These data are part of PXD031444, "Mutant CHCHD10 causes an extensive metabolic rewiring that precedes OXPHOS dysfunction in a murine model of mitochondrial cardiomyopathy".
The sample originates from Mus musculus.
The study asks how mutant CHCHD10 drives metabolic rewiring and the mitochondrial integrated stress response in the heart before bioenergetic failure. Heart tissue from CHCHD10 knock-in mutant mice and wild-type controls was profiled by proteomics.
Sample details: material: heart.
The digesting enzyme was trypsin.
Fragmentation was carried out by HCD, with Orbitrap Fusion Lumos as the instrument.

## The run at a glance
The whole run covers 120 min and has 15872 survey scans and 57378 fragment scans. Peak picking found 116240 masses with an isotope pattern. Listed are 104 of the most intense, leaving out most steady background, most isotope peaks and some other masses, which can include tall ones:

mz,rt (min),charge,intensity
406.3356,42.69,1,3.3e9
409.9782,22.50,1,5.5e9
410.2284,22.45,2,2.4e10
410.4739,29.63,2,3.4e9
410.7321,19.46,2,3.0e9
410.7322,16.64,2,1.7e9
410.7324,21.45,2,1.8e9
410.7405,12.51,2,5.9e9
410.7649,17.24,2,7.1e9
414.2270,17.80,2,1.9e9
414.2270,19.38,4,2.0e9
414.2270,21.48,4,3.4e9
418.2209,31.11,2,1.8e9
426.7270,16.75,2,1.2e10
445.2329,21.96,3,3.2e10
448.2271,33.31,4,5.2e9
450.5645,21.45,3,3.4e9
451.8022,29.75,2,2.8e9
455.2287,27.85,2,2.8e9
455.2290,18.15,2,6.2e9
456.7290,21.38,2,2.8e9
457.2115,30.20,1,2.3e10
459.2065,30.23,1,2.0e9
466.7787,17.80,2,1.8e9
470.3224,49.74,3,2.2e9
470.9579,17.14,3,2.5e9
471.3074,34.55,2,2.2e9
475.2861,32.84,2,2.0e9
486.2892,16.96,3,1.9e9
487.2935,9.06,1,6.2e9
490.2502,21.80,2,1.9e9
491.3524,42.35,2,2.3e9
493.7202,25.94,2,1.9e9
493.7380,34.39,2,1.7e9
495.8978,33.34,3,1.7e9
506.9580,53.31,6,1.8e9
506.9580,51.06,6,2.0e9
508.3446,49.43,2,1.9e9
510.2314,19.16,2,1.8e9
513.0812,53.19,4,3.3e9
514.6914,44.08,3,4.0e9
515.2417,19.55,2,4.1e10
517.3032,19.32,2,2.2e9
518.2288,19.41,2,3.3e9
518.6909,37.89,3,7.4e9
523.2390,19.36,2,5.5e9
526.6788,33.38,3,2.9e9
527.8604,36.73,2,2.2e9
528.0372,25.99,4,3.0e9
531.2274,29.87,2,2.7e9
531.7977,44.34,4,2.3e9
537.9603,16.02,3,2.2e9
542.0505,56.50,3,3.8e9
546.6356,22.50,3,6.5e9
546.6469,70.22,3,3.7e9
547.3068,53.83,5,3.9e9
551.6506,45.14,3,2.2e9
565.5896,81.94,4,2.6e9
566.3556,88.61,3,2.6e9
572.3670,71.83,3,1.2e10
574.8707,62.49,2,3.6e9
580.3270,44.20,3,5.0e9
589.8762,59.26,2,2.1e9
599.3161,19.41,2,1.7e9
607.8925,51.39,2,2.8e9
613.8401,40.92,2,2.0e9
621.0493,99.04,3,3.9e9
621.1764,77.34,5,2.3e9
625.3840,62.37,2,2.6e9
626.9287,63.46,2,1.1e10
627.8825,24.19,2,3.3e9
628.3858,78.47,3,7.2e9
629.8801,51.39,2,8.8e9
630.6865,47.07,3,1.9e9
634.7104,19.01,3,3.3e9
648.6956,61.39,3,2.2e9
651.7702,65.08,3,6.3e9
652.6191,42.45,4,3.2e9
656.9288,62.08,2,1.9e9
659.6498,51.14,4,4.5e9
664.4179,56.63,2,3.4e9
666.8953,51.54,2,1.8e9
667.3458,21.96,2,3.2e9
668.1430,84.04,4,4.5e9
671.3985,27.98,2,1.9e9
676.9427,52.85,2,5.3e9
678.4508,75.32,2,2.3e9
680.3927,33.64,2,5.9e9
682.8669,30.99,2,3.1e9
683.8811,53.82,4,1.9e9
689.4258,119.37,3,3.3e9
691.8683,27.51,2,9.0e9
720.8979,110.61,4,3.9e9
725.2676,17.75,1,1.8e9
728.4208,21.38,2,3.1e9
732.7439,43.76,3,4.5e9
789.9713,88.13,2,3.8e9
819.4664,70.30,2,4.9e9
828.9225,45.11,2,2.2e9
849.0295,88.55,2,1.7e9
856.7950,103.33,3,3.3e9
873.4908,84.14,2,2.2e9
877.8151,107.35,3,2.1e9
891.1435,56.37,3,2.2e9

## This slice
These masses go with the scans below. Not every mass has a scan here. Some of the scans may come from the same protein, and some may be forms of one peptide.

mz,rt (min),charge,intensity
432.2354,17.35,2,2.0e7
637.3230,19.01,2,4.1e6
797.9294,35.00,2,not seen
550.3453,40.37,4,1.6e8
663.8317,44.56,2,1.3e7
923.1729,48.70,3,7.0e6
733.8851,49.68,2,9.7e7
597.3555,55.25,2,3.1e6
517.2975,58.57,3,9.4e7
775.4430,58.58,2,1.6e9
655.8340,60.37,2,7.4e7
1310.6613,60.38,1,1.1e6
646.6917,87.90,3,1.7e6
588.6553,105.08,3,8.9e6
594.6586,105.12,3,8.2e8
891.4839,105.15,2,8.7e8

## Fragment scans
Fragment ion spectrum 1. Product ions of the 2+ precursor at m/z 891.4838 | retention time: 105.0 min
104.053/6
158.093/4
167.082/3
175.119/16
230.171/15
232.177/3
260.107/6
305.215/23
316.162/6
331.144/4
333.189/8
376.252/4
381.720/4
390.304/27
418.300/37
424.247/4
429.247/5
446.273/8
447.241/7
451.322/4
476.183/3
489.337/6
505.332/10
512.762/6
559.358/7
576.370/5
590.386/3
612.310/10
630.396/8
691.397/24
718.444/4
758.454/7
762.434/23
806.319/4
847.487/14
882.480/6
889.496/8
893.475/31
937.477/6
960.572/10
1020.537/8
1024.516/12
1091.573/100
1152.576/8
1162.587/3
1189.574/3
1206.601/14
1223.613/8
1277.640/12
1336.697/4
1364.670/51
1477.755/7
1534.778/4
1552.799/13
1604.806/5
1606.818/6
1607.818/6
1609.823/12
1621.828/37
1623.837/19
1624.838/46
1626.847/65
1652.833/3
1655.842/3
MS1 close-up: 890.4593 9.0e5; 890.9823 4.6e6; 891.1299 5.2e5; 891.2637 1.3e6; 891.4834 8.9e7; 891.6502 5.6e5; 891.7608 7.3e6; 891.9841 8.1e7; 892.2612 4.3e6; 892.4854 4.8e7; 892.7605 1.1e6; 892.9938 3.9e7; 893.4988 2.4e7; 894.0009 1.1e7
Assignments: 104.053 = immonium M; 158.093 = y1-NH3; 175.119 = y1; 260.107 = internal MQ; 305.215 = tag ion; 316.162 = y3-NH3; 331.144 = internal MQA; 333.189 = y3; 390.304 = a1; 418.300 = b1; 429.247 = y4-NH3; 446.273 = y4; 505.332 = b2; 559.358 = y5; 576.370 = b3; 630.396 = y6; 691.397 = b4; 758.454 = y7; 762.434 = b5; 882.480 = precursor-H2O²⁺; 889.496 = y8; 893.475 = b6; 1020.537 = y9; 1024.516 = b7; 1091.573 = y10; 1152.576 = b8; 1189.574 = y11-NH3; 1206.601 = y11; 1223.613 = b9; 1277.640 = y12; 1336.697 = b10; 1364.670 = y13
Best hit: [TMTpro]-ISADAMMQALLGTR (near certain)
From: Troponin I, cardiac muscle (Tnni3, P48787)
Likely interfering peptide: [TMTpro]-AITQELPSLLGSIGLGK[TMTpro]NPGAPNC[Carbamidomethyl]DK[TMTpro], 4+, precursor 891.51. Ions: 451.322 = y1; 489.337 = b2; 590.386 = b3; 718.444 = b4; 847.487 = b5; 937.477 = y5; 960.572 = b6; 1162.587 = y8

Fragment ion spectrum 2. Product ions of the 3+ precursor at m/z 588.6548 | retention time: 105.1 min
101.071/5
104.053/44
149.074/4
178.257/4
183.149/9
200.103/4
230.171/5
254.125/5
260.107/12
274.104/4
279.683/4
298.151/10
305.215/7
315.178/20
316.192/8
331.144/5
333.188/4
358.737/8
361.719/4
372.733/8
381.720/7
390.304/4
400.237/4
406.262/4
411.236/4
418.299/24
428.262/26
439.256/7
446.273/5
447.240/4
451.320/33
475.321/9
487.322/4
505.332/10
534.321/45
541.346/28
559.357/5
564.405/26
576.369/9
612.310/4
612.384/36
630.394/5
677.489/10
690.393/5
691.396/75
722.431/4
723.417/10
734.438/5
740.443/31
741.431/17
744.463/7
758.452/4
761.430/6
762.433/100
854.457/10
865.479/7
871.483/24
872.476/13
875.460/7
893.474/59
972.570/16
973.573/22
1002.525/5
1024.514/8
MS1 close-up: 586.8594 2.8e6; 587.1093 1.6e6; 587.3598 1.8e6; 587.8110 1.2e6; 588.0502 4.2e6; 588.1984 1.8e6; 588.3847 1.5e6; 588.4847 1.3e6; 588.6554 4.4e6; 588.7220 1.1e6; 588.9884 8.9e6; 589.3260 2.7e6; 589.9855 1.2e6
Assignments: -
Best hit: not identified

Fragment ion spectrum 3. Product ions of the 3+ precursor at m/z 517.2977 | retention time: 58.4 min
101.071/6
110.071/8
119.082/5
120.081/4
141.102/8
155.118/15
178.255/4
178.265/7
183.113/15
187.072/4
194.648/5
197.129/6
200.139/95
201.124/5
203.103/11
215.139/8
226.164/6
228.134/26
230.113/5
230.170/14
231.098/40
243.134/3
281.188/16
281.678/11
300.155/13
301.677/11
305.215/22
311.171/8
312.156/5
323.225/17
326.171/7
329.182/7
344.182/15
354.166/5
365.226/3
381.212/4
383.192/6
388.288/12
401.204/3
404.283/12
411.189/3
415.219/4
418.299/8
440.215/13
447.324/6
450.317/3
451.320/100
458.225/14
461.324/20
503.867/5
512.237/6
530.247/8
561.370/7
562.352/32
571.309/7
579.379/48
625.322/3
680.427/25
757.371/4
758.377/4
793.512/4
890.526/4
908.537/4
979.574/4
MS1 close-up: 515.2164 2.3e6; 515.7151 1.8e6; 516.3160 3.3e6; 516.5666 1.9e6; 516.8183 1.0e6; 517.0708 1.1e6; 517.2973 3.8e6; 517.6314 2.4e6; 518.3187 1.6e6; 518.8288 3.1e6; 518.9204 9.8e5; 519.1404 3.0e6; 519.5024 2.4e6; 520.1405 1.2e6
Assignments: 101.071 = immonium Q; 187.072 = internal AD; 197.129 = internal IT-H2O; 200.139 = a2; 203.103 = internal TE-CO; 215.139 = internal IT; 226.164 = y1²⁺; 228.134 = b2; 230.113 = internal TQ; 231.098 = internal TE; 243.134 = internal EI; 281.678 = y2-NH3²⁺; 300.155 = internal IAD; 305.215 = tag ion; 311.171 = b3-H2O; 312.156 = b3-NH3; 326.171 = internal ITE-H2O; 329.182 = b3; 344.182 = internal ITE; 401.204 = internal ADLT; 415.219 = internal TEIA; 440.215 = b4-H2O; 451.320 = y1; 458.225 = b4; 561.370 = y2-H2O; 562.352 = y2-NH3; 571.309 = b5; 579.379 = y2; 625.322 = b6-NH3; 680.427 = y3; 757.371 = b7; 793.512 = y4; 890.526 = y5-H2O; 908.537 = y5; 979.574 = y6
Best hit: NITEIADLTQK[TMTpro] (near certain)
From: Troponin I, cardiac muscle (Tnni3, P48787)

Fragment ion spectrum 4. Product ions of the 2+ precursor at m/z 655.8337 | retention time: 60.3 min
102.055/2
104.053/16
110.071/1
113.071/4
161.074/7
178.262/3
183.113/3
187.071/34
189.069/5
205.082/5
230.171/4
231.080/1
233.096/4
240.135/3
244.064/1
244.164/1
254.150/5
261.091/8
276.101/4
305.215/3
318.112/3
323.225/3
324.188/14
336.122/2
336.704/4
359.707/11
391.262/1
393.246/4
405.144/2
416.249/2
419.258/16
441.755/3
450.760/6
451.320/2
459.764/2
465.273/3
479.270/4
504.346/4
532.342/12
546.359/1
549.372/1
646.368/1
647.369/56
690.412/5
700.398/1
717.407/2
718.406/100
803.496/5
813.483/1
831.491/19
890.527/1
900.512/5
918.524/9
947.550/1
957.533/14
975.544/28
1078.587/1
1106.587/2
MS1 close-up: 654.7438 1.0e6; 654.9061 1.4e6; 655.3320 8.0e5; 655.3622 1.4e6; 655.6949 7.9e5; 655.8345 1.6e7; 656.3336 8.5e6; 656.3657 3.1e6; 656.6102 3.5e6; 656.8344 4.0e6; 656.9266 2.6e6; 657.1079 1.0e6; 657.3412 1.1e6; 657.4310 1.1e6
Assignments: 102.055 = immonium E; 104.053 = immonium M; 161.074 = internal GM-CO; 187.071 = y2-H2O; 189.069 = internal GM; 205.082 = y2; 233.096 = internal ME-CO; 261.091 = internal ME; 276.101 = internal SGM; 305.215 = tag ion; 318.112 = y3-H2O; 336.122 = y3; 391.262 = a1; 405.144 = internal SGME; 419.258 = b1; 504.346 = a2; 532.342 = b2; 647.369 = b3; 690.412 = a4; 700.398 = b4-H2O; 718.406 = b4; 803.496 = a5; 813.483 = b5-H2O; 831.491 = b5; 890.527 = a6; 900.512 = b6-H2O; 918.524 = b6; 947.550 = a7; 957.533 = b7-H2O; 975.544 = b7; 1078.587 = a8; 1106.587 = b8
Best hit: [TMTpro]-NIDALSGMEG (near certain)
From: Troponin I, cardiac muscle (Tnni3, P48787)

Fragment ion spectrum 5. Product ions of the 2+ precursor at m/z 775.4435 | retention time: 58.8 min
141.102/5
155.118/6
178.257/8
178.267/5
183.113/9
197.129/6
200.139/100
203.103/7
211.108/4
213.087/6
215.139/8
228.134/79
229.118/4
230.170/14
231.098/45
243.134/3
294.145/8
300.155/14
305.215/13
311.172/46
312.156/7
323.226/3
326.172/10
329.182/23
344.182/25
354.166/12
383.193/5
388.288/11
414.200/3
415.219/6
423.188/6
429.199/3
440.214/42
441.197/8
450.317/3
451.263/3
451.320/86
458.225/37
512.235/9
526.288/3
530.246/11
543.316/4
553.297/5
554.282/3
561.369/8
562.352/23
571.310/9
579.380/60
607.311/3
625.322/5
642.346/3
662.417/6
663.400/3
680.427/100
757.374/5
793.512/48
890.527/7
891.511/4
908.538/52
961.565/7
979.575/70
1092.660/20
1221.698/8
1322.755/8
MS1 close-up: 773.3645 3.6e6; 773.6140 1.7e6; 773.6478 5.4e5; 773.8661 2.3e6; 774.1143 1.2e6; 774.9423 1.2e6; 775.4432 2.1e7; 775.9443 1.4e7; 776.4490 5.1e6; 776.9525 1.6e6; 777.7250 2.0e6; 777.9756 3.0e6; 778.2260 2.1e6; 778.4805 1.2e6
The same neutral mass as scan 3, at another charge and at about the same time. The peaks in common include scan 3's b5, b7, y1, y2, y3, y4, y5 and y6.
Assignments: 197.129 = internal IT-H2O; 200.139 = a2; 203.103 = internal TE-CO; 211.108 = b2-NH3; 213.087 = internal TE-H2O; 215.139 = internal IT; 228.134 = b2; 229.118 = internal DL; 231.098 = internal TE; 243.134 = internal EI; 300.155 = internal IAD; 305.215 = tag ion; 311.172 = b3-H2O; 312.156 = b3-NH3; 326.172 = internal ITE-H2O; 329.182 = b3; 344.182 = internal ITE; 415.219 = internal TEIA; 429.199 = internal EIAD; 440.214 = b4-H2O; 441.197 = b4-NH3; 451.320 = y1; 458.225 = b4; 543.316 = a5; 553.297 = b5-H2O; 554.282 = b5-NH3; 561.369 = y2-H2O; 562.352 = y2-NH3; 571.310 = b5; 579.380 = y2; 625.322 = b6-NH3; 642.346 = b6; 662.417 = y3-H2O; 663.400 = y3-NH3; 680.427 = y3; 757.374 = b7; 793.512 = y4; 890.527 = y5-H2O; 891.511 = y5-NH3; 908.538 = y5; 961.565 = y6-H2O; 979.575 = y6; 1092.660 = y7; 1221.698 = y8; 1322.755 = y9
Best hit: NITEIADLTQK[TMTpro] (near certain)
From: Troponin I, cardiac muscle (Tnni3, P48787)

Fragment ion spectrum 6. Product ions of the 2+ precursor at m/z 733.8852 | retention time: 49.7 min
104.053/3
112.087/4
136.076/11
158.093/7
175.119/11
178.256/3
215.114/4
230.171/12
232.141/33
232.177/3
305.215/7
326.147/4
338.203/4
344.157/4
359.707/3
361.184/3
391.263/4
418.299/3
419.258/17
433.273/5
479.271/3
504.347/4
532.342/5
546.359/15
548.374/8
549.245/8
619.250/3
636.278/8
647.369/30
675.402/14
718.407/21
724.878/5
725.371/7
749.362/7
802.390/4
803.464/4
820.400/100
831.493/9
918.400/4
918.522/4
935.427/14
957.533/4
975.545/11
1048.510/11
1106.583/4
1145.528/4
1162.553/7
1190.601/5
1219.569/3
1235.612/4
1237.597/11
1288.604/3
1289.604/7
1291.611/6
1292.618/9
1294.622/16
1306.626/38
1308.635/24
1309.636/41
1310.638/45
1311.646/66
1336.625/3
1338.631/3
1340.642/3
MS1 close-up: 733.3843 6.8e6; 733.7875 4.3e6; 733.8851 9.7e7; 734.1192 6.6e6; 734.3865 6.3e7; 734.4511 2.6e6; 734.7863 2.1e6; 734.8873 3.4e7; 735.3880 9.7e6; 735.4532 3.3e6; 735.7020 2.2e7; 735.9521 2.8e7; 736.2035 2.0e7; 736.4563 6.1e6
Against scan 4, this peptide measures about 156.10 Da heavier. Recurring here: that scan's b1, b2, b3, b4, b5, b6, b7 and b8. Moved by the same mass: that scan's y2 to 361.184 (y3 here).
Assignments: 104.053 = immonium M; 112.087 = immonium R-NH3; 158.093 = y1-NH3; 175.119 = y1; 215.114 = y2-NH3; 232.141 = y2; 305.215 = tag ion; 344.157 = y3-NH3; 361.184 = y3; 391.263 = a1; 419.258 = b1; 504.347 = a2; 532.342 = b2; 549.245 = y5; 619.250 = y6-NH3; 636.278 = y6; 647.369 = b3; 718.407 = b4; 724.878 = precursor-H2O²⁺; 725.371 = precursor-NH3²⁺; 749.362 = y7; 802.390 = y8-H2O; 820.400 = y8; 831.493 = b5; 918.400 = y9-NH3; 918.522 = b6; 935.427 = y9; 957.533 = b7-H2O; 975.545 = b7; 1048.510 = y10; 1106.583 = b8
Best hit: [TMTpro]-NIDALSGMEGR (near certain)
From: Troponin I, cardiac muscle (Tnni3, P48787)

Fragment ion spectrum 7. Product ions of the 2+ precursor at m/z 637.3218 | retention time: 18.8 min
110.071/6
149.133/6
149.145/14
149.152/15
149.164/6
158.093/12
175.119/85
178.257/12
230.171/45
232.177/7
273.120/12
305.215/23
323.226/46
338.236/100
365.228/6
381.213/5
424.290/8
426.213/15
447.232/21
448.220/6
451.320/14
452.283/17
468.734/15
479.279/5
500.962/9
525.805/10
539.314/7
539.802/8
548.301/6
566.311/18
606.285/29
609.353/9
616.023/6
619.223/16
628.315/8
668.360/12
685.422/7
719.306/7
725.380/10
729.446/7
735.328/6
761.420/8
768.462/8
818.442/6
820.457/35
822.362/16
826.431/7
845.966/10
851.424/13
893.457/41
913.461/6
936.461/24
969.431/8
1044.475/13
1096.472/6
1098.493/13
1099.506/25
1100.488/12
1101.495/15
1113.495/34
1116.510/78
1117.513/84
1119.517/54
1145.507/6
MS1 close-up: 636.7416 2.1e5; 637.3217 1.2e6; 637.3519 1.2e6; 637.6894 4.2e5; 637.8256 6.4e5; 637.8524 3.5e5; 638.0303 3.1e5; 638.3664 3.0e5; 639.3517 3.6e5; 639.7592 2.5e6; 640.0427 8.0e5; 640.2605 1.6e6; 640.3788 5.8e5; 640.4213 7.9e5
Assignments: 158.093 = y1-NH3; 175.119 = y1; 273.120 = y2-NH3; 305.215 = tag ion; 424.290 = a1; 448.220 = y4; 452.283 = b1; 539.314 = b2; 606.285 = y6; 628.315 = precursor-H2O²⁺; 668.360 = b3; 725.380 = b4; 735.328 = y7; 822.362 = y8; 826.431 = b5; 913.461 = b6
Best hit: [TMTpro]-FSEGTSADR (near certain)
From: 26S proteasome regulatory subunit 10B (Psmc6, P62334)

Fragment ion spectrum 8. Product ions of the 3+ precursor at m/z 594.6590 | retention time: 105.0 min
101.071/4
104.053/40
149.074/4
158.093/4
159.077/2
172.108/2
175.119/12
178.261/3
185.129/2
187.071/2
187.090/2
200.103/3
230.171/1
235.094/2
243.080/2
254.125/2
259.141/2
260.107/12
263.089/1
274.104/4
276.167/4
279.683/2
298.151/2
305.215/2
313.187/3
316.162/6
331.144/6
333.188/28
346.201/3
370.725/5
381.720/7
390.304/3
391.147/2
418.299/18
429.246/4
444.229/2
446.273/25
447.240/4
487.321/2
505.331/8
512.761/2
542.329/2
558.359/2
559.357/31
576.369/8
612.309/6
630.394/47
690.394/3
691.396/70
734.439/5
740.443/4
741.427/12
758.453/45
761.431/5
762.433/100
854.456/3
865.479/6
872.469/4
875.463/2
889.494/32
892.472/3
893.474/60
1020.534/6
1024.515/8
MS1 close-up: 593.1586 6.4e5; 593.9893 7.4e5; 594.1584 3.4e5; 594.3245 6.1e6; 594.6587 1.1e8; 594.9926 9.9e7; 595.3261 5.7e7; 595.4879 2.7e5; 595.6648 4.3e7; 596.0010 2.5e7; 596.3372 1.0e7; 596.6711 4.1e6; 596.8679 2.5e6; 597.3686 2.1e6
The same neutral mass as scan 1, in a different charge state and at about the same time. The peaks in common include that scan's y1, y3, y4, y5, y6, y7, y8 and y9.
Assignments: 101.071 = immonium Q; 104.053 = immonium M; 158.093 = y1-NH3; 159.077 = internal SA; 172.108 = internal QA-CO; 175.119 = y1; 185.129 = internal AL; 187.071 = internal AD; 200.103 = internal QA; 235.094 = internal MM-CO; 259.141 = y2-NH3; 260.107 = internal MQ; 263.089 = internal MM; 274.104 = internal SAD; 276.167 = y2; 305.215 = tag ion; 313.187 = internal QAL; 316.162 = y3-NH3; 331.144 = internal MQA; 333.188 = y3; 370.725 = y7-H2O²⁺; 390.304 = a1; 391.147 = internal MMQ; 418.299 = b1; 429.246 = y4-NH3; 444.229 = internal MQAL; 446.273 = y4; 487.321 = b2-H2O; 505.331 = b2; 542.329 = y5-NH3; 558.359 = b3-H2O; 559.357 = y5; 576.369 = b3; 630.394 = y6; 691.396 = b4; 734.439 = a5; 740.443 = y7-H2O; 741.427 = y7-NH3; 758.453 = y7; 762.433 = b5; 865.479 = a6; 872.469 = y8-NH3; 875.463 = b6-H2O; 889.494 = y8; 893.474 = b6; 1020.534 = y9; 1024.515 = b7
Best hit: [TMTpro]-ISADAMMQALLGTR (near certain)
From: Troponin I, cardiac muscle (Tnni3, P48787)

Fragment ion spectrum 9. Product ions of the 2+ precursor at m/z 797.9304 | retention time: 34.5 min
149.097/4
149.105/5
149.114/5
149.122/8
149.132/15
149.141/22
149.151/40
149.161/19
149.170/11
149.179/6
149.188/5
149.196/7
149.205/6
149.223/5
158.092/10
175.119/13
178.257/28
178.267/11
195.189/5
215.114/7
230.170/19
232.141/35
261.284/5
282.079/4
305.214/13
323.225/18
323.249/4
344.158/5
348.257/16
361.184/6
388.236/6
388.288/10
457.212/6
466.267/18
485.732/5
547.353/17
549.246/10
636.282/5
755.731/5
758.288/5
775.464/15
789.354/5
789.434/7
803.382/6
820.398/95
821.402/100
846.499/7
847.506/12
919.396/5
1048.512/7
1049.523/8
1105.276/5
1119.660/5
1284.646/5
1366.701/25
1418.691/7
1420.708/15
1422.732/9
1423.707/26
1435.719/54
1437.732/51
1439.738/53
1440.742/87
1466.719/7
Relative to scan 6, the neutral mass is about 128.09 Da heavier. Shared peaks include scan 6's y1, y2, y3, y5, y6, y8 and y10. Shifted by that mass: scan 6's b1 to 547.353 (b2 here), b3 to 775.464 (b4 here), b4 to 846.499 (b5 here).
Assignments: 158.092 = y1-NH3; 175.119 = y1; 215.114 = y2-NH3; 232.141 = y2; 305.214 = tag ion; 344.158 = y3-NH3; 361.184 = y3; 547.353 = b2; 549.246 = y5; 636.282 = y6; 775.464 = b4; 820.398 = y8; 821.402 = y8 isotope; 846.499 = b5; 1048.512 = y10; 1049.523 = y10 isotope
Best hit: [TMTpro]-KNIDALSGMEGR (likely); alternatively K[TMTpro]NIDALSGMEGR (long shot)
Same sequence; the site is what is uncertain.
From: Troponin I, cardiac muscle (Tnni3, P48787)

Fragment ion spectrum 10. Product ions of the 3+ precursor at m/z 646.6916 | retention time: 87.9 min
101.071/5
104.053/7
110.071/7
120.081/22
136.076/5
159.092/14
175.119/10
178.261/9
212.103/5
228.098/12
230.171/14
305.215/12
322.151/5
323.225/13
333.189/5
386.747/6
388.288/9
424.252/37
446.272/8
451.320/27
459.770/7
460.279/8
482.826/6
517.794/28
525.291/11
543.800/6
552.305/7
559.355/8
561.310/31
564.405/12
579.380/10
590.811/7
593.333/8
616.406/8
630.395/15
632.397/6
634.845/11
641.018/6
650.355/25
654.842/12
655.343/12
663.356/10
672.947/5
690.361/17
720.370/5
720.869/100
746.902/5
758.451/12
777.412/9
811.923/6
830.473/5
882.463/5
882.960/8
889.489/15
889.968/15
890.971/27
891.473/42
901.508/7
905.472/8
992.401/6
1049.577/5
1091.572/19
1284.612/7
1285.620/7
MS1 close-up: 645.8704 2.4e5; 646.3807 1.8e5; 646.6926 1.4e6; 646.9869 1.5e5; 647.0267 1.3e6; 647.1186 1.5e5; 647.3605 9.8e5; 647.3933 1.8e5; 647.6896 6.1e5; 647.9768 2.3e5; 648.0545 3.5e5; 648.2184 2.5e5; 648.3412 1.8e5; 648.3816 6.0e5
Against scan 8, the neutral mass is about 156.10 Da heavier. Recurring here: scan 8's y1, y3, y4, y5, y6, y7 and y8. Shifted by that mass: that scan's b6 to 1049.577 (b7 here).
Assignments: 101.071 = immonium Q; 104.053 = immonium M; 175.119 = y1; 305.215 = tag ion; 333.189 = y3; 424.252 = b5²⁺; 446.272 = y4; 459.770 = b6²⁺; 525.291 = b7²⁺; 559.355 = y5; 590.811 = b8²⁺; 630.395 = y6; 641.018 = precursor-NH3³⁺; 654.842 = b9²⁺; 655.343 = b9²⁺ isotope; 690.361 = b10²⁺; 746.902 = b11²⁺; 758.451 = y7; 830.473 = b5-NH3; 889.489 = y8; 901.508 = b6-NH3; 1049.577 = b7; 1091.572 = y10
Best hit: [TMTpro]-RISADAMMQALLGTR (near certain)
From: Troponin I, cardiac muscle (Tnni3, P48787)

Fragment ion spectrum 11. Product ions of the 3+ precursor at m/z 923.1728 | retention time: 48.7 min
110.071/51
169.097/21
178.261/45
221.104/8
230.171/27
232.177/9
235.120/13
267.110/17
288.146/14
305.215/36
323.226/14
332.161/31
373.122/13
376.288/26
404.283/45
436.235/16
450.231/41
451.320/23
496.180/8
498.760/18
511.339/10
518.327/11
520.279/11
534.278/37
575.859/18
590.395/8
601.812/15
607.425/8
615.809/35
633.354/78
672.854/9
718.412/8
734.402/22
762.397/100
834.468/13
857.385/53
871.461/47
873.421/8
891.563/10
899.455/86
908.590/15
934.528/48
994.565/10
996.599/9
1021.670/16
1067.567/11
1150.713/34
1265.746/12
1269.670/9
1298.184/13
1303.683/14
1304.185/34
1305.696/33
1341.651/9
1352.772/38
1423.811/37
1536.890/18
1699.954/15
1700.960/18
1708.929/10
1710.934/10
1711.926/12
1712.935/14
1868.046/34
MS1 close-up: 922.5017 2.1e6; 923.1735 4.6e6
Assignments: -
Best hit: not identified
Some peaks fit a peptide that may have been co-isolated: [TMTpro]-VNDEHPAYLASDEITTVRK[TMTpro], 3+, precursor 922.84. Ions: 451.320 = y1; 518.327 = b2; 607.425 = y2; 633.354 = b3; 762.397 = b4; 899.455 = b5; 908.590 = y5; 1021.670 = y6; 1150.713 = y7; 1265.746 = y8; 1352.772 = y9; 1423.811 = y10; 1536.890 = y11; 1699.954 = y12; 1868.046 = y14

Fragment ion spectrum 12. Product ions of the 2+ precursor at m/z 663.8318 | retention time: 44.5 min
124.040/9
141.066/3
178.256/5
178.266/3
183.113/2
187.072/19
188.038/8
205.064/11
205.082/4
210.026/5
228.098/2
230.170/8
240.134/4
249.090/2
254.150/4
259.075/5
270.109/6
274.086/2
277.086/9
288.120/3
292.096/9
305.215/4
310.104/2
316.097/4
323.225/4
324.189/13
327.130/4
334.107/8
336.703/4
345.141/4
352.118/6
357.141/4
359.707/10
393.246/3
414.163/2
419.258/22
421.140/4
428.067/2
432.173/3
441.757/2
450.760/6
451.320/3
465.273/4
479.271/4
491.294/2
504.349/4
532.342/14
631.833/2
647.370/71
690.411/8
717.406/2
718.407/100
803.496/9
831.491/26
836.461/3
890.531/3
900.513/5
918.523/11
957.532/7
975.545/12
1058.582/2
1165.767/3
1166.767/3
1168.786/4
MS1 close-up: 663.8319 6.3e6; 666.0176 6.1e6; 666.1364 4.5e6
Compared with scan 4, this peptide measures about 16.00 Da heavier. Shared peaks include that scan's b1, b2, b3, b4, b5, b6, b7 and y2. Shifted by that mass: scan 4's y3 to 352.118.
Assignments: 187.072 = y2-H2O; 205.064 = internal GM[Oxidation]; 205.082 = y2; 249.090 = internal M[Oxidation]E-CO; 259.075 = internal M[Oxidation]E-H2O; 274.086 = internal SGM[Oxidation]-H2O; 277.086 = internal M[Oxidation]E; 288.120 = y3-CH4SO; 292.096 = internal SGM[Oxidation]; 305.215 = tag ion; 334.107 = y3-H2O; 345.141 = y4-CH4SO; 352.118 = y3; 419.258 = b1; 421.140 = internal SGM[Oxidation]E; 432.173 = y5-CH4SO; 504.349 = a2; 532.342 = b2; 631.833 = precursor-CH4SO²⁺; 647.370 = b3; 690.411 = a4; 718.407 = b4; 803.496 = a5; 831.491 = b5; 890.531 = a6; 900.513 = b6-H2O; 918.523 = b6; 957.532 = b7-H2O; 975.545 = b7; 1058.582 = b8-CH4SO
Best hit: [TMTpro]-NIDALSGM[Oxidation]EG (near certain)
From: Troponin I, cardiac muscle (Tnni3, P48787)

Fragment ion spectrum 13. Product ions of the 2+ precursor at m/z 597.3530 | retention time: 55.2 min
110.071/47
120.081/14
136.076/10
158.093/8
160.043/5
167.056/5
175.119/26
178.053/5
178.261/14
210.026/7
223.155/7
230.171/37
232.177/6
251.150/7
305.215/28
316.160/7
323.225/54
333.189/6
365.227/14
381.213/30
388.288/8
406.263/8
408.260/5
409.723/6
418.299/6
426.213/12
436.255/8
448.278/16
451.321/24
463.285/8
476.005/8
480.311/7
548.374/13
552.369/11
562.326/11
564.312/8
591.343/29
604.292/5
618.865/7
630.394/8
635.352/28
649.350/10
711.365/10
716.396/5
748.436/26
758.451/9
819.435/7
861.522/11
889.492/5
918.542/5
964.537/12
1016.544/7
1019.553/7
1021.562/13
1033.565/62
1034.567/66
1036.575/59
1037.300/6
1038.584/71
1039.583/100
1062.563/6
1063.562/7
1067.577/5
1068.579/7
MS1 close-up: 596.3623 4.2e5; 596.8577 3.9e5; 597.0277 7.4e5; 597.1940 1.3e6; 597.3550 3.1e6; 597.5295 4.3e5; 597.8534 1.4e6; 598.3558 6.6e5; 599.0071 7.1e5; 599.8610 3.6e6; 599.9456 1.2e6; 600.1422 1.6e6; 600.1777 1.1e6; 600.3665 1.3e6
Compared with scan 1, this peptide measures about 588.26 Da lighter. Recurring here: scan 1's y1, y3, y6 and y7. Shifted by that mass: scan 1's b7 to 436.255 (b1 here), b8 to 564.312 (b2 here), b9 to 635.352 (b3 here), b10 to 748.436 (b4 here).
Assignments: 158.093 = y1-NH3; 175.119 = y1; 305.215 = tag ion; 316.160 = y3-NH3; 333.189 = y3; 408.260 = a1; 436.255 = b1; 564.312 = b2; 630.394 = y6; 635.352 = b3; 748.436 = b4; 758.451 = y7; 861.522 = b5; 918.542 = b6
Best hit: [TMTpro]-MQALLGTR (very likely)
From: Troponin I, cardiac muscle (Tnni3, P48787)

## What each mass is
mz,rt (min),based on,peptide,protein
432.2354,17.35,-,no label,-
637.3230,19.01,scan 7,[TMTpro]-FSEGTSADR,Psmc6
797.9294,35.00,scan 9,[TMTpro]-KNIDALSGMEGR (site uncertain),Tnni3
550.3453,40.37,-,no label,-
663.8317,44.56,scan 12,[TMTpro]-NIDALSGM[Oxidation]EG,Tnni3
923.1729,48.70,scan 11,no label,-
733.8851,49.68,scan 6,[TMTpro]-NIDALSGMEGR,Tnni3
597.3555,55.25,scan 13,[TMTpro]-MQALLGTR,Tnni3
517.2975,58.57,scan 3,NITEIADLTQK[TMTpro],Tnni3
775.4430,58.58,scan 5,NITEIADLTQK[TMTpro],Tnni3
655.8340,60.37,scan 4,[TMTpro]-NIDALSGMEG,Tnni3
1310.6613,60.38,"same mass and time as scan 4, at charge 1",[TMTpro]-NIDALSGMEG,Tnni3
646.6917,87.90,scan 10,[TMTpro]-RISADAMMQALLGTR,Tnni3
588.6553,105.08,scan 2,no label,-
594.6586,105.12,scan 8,[TMTpro]-ISADAMMQALLGTR,Tnni3
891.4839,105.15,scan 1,[TMTpro]-ISADAMMQALLGTR,Tnni3

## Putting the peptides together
- Scans 1, 3, 4, 5, 6, 8, 9, 10, 12 and 13: 7 peptides of Troponin I, cardiac muscle (Tnni3, P48787). These scans cover residues 122-132, 149-163 and 194-205 of its 211 residues.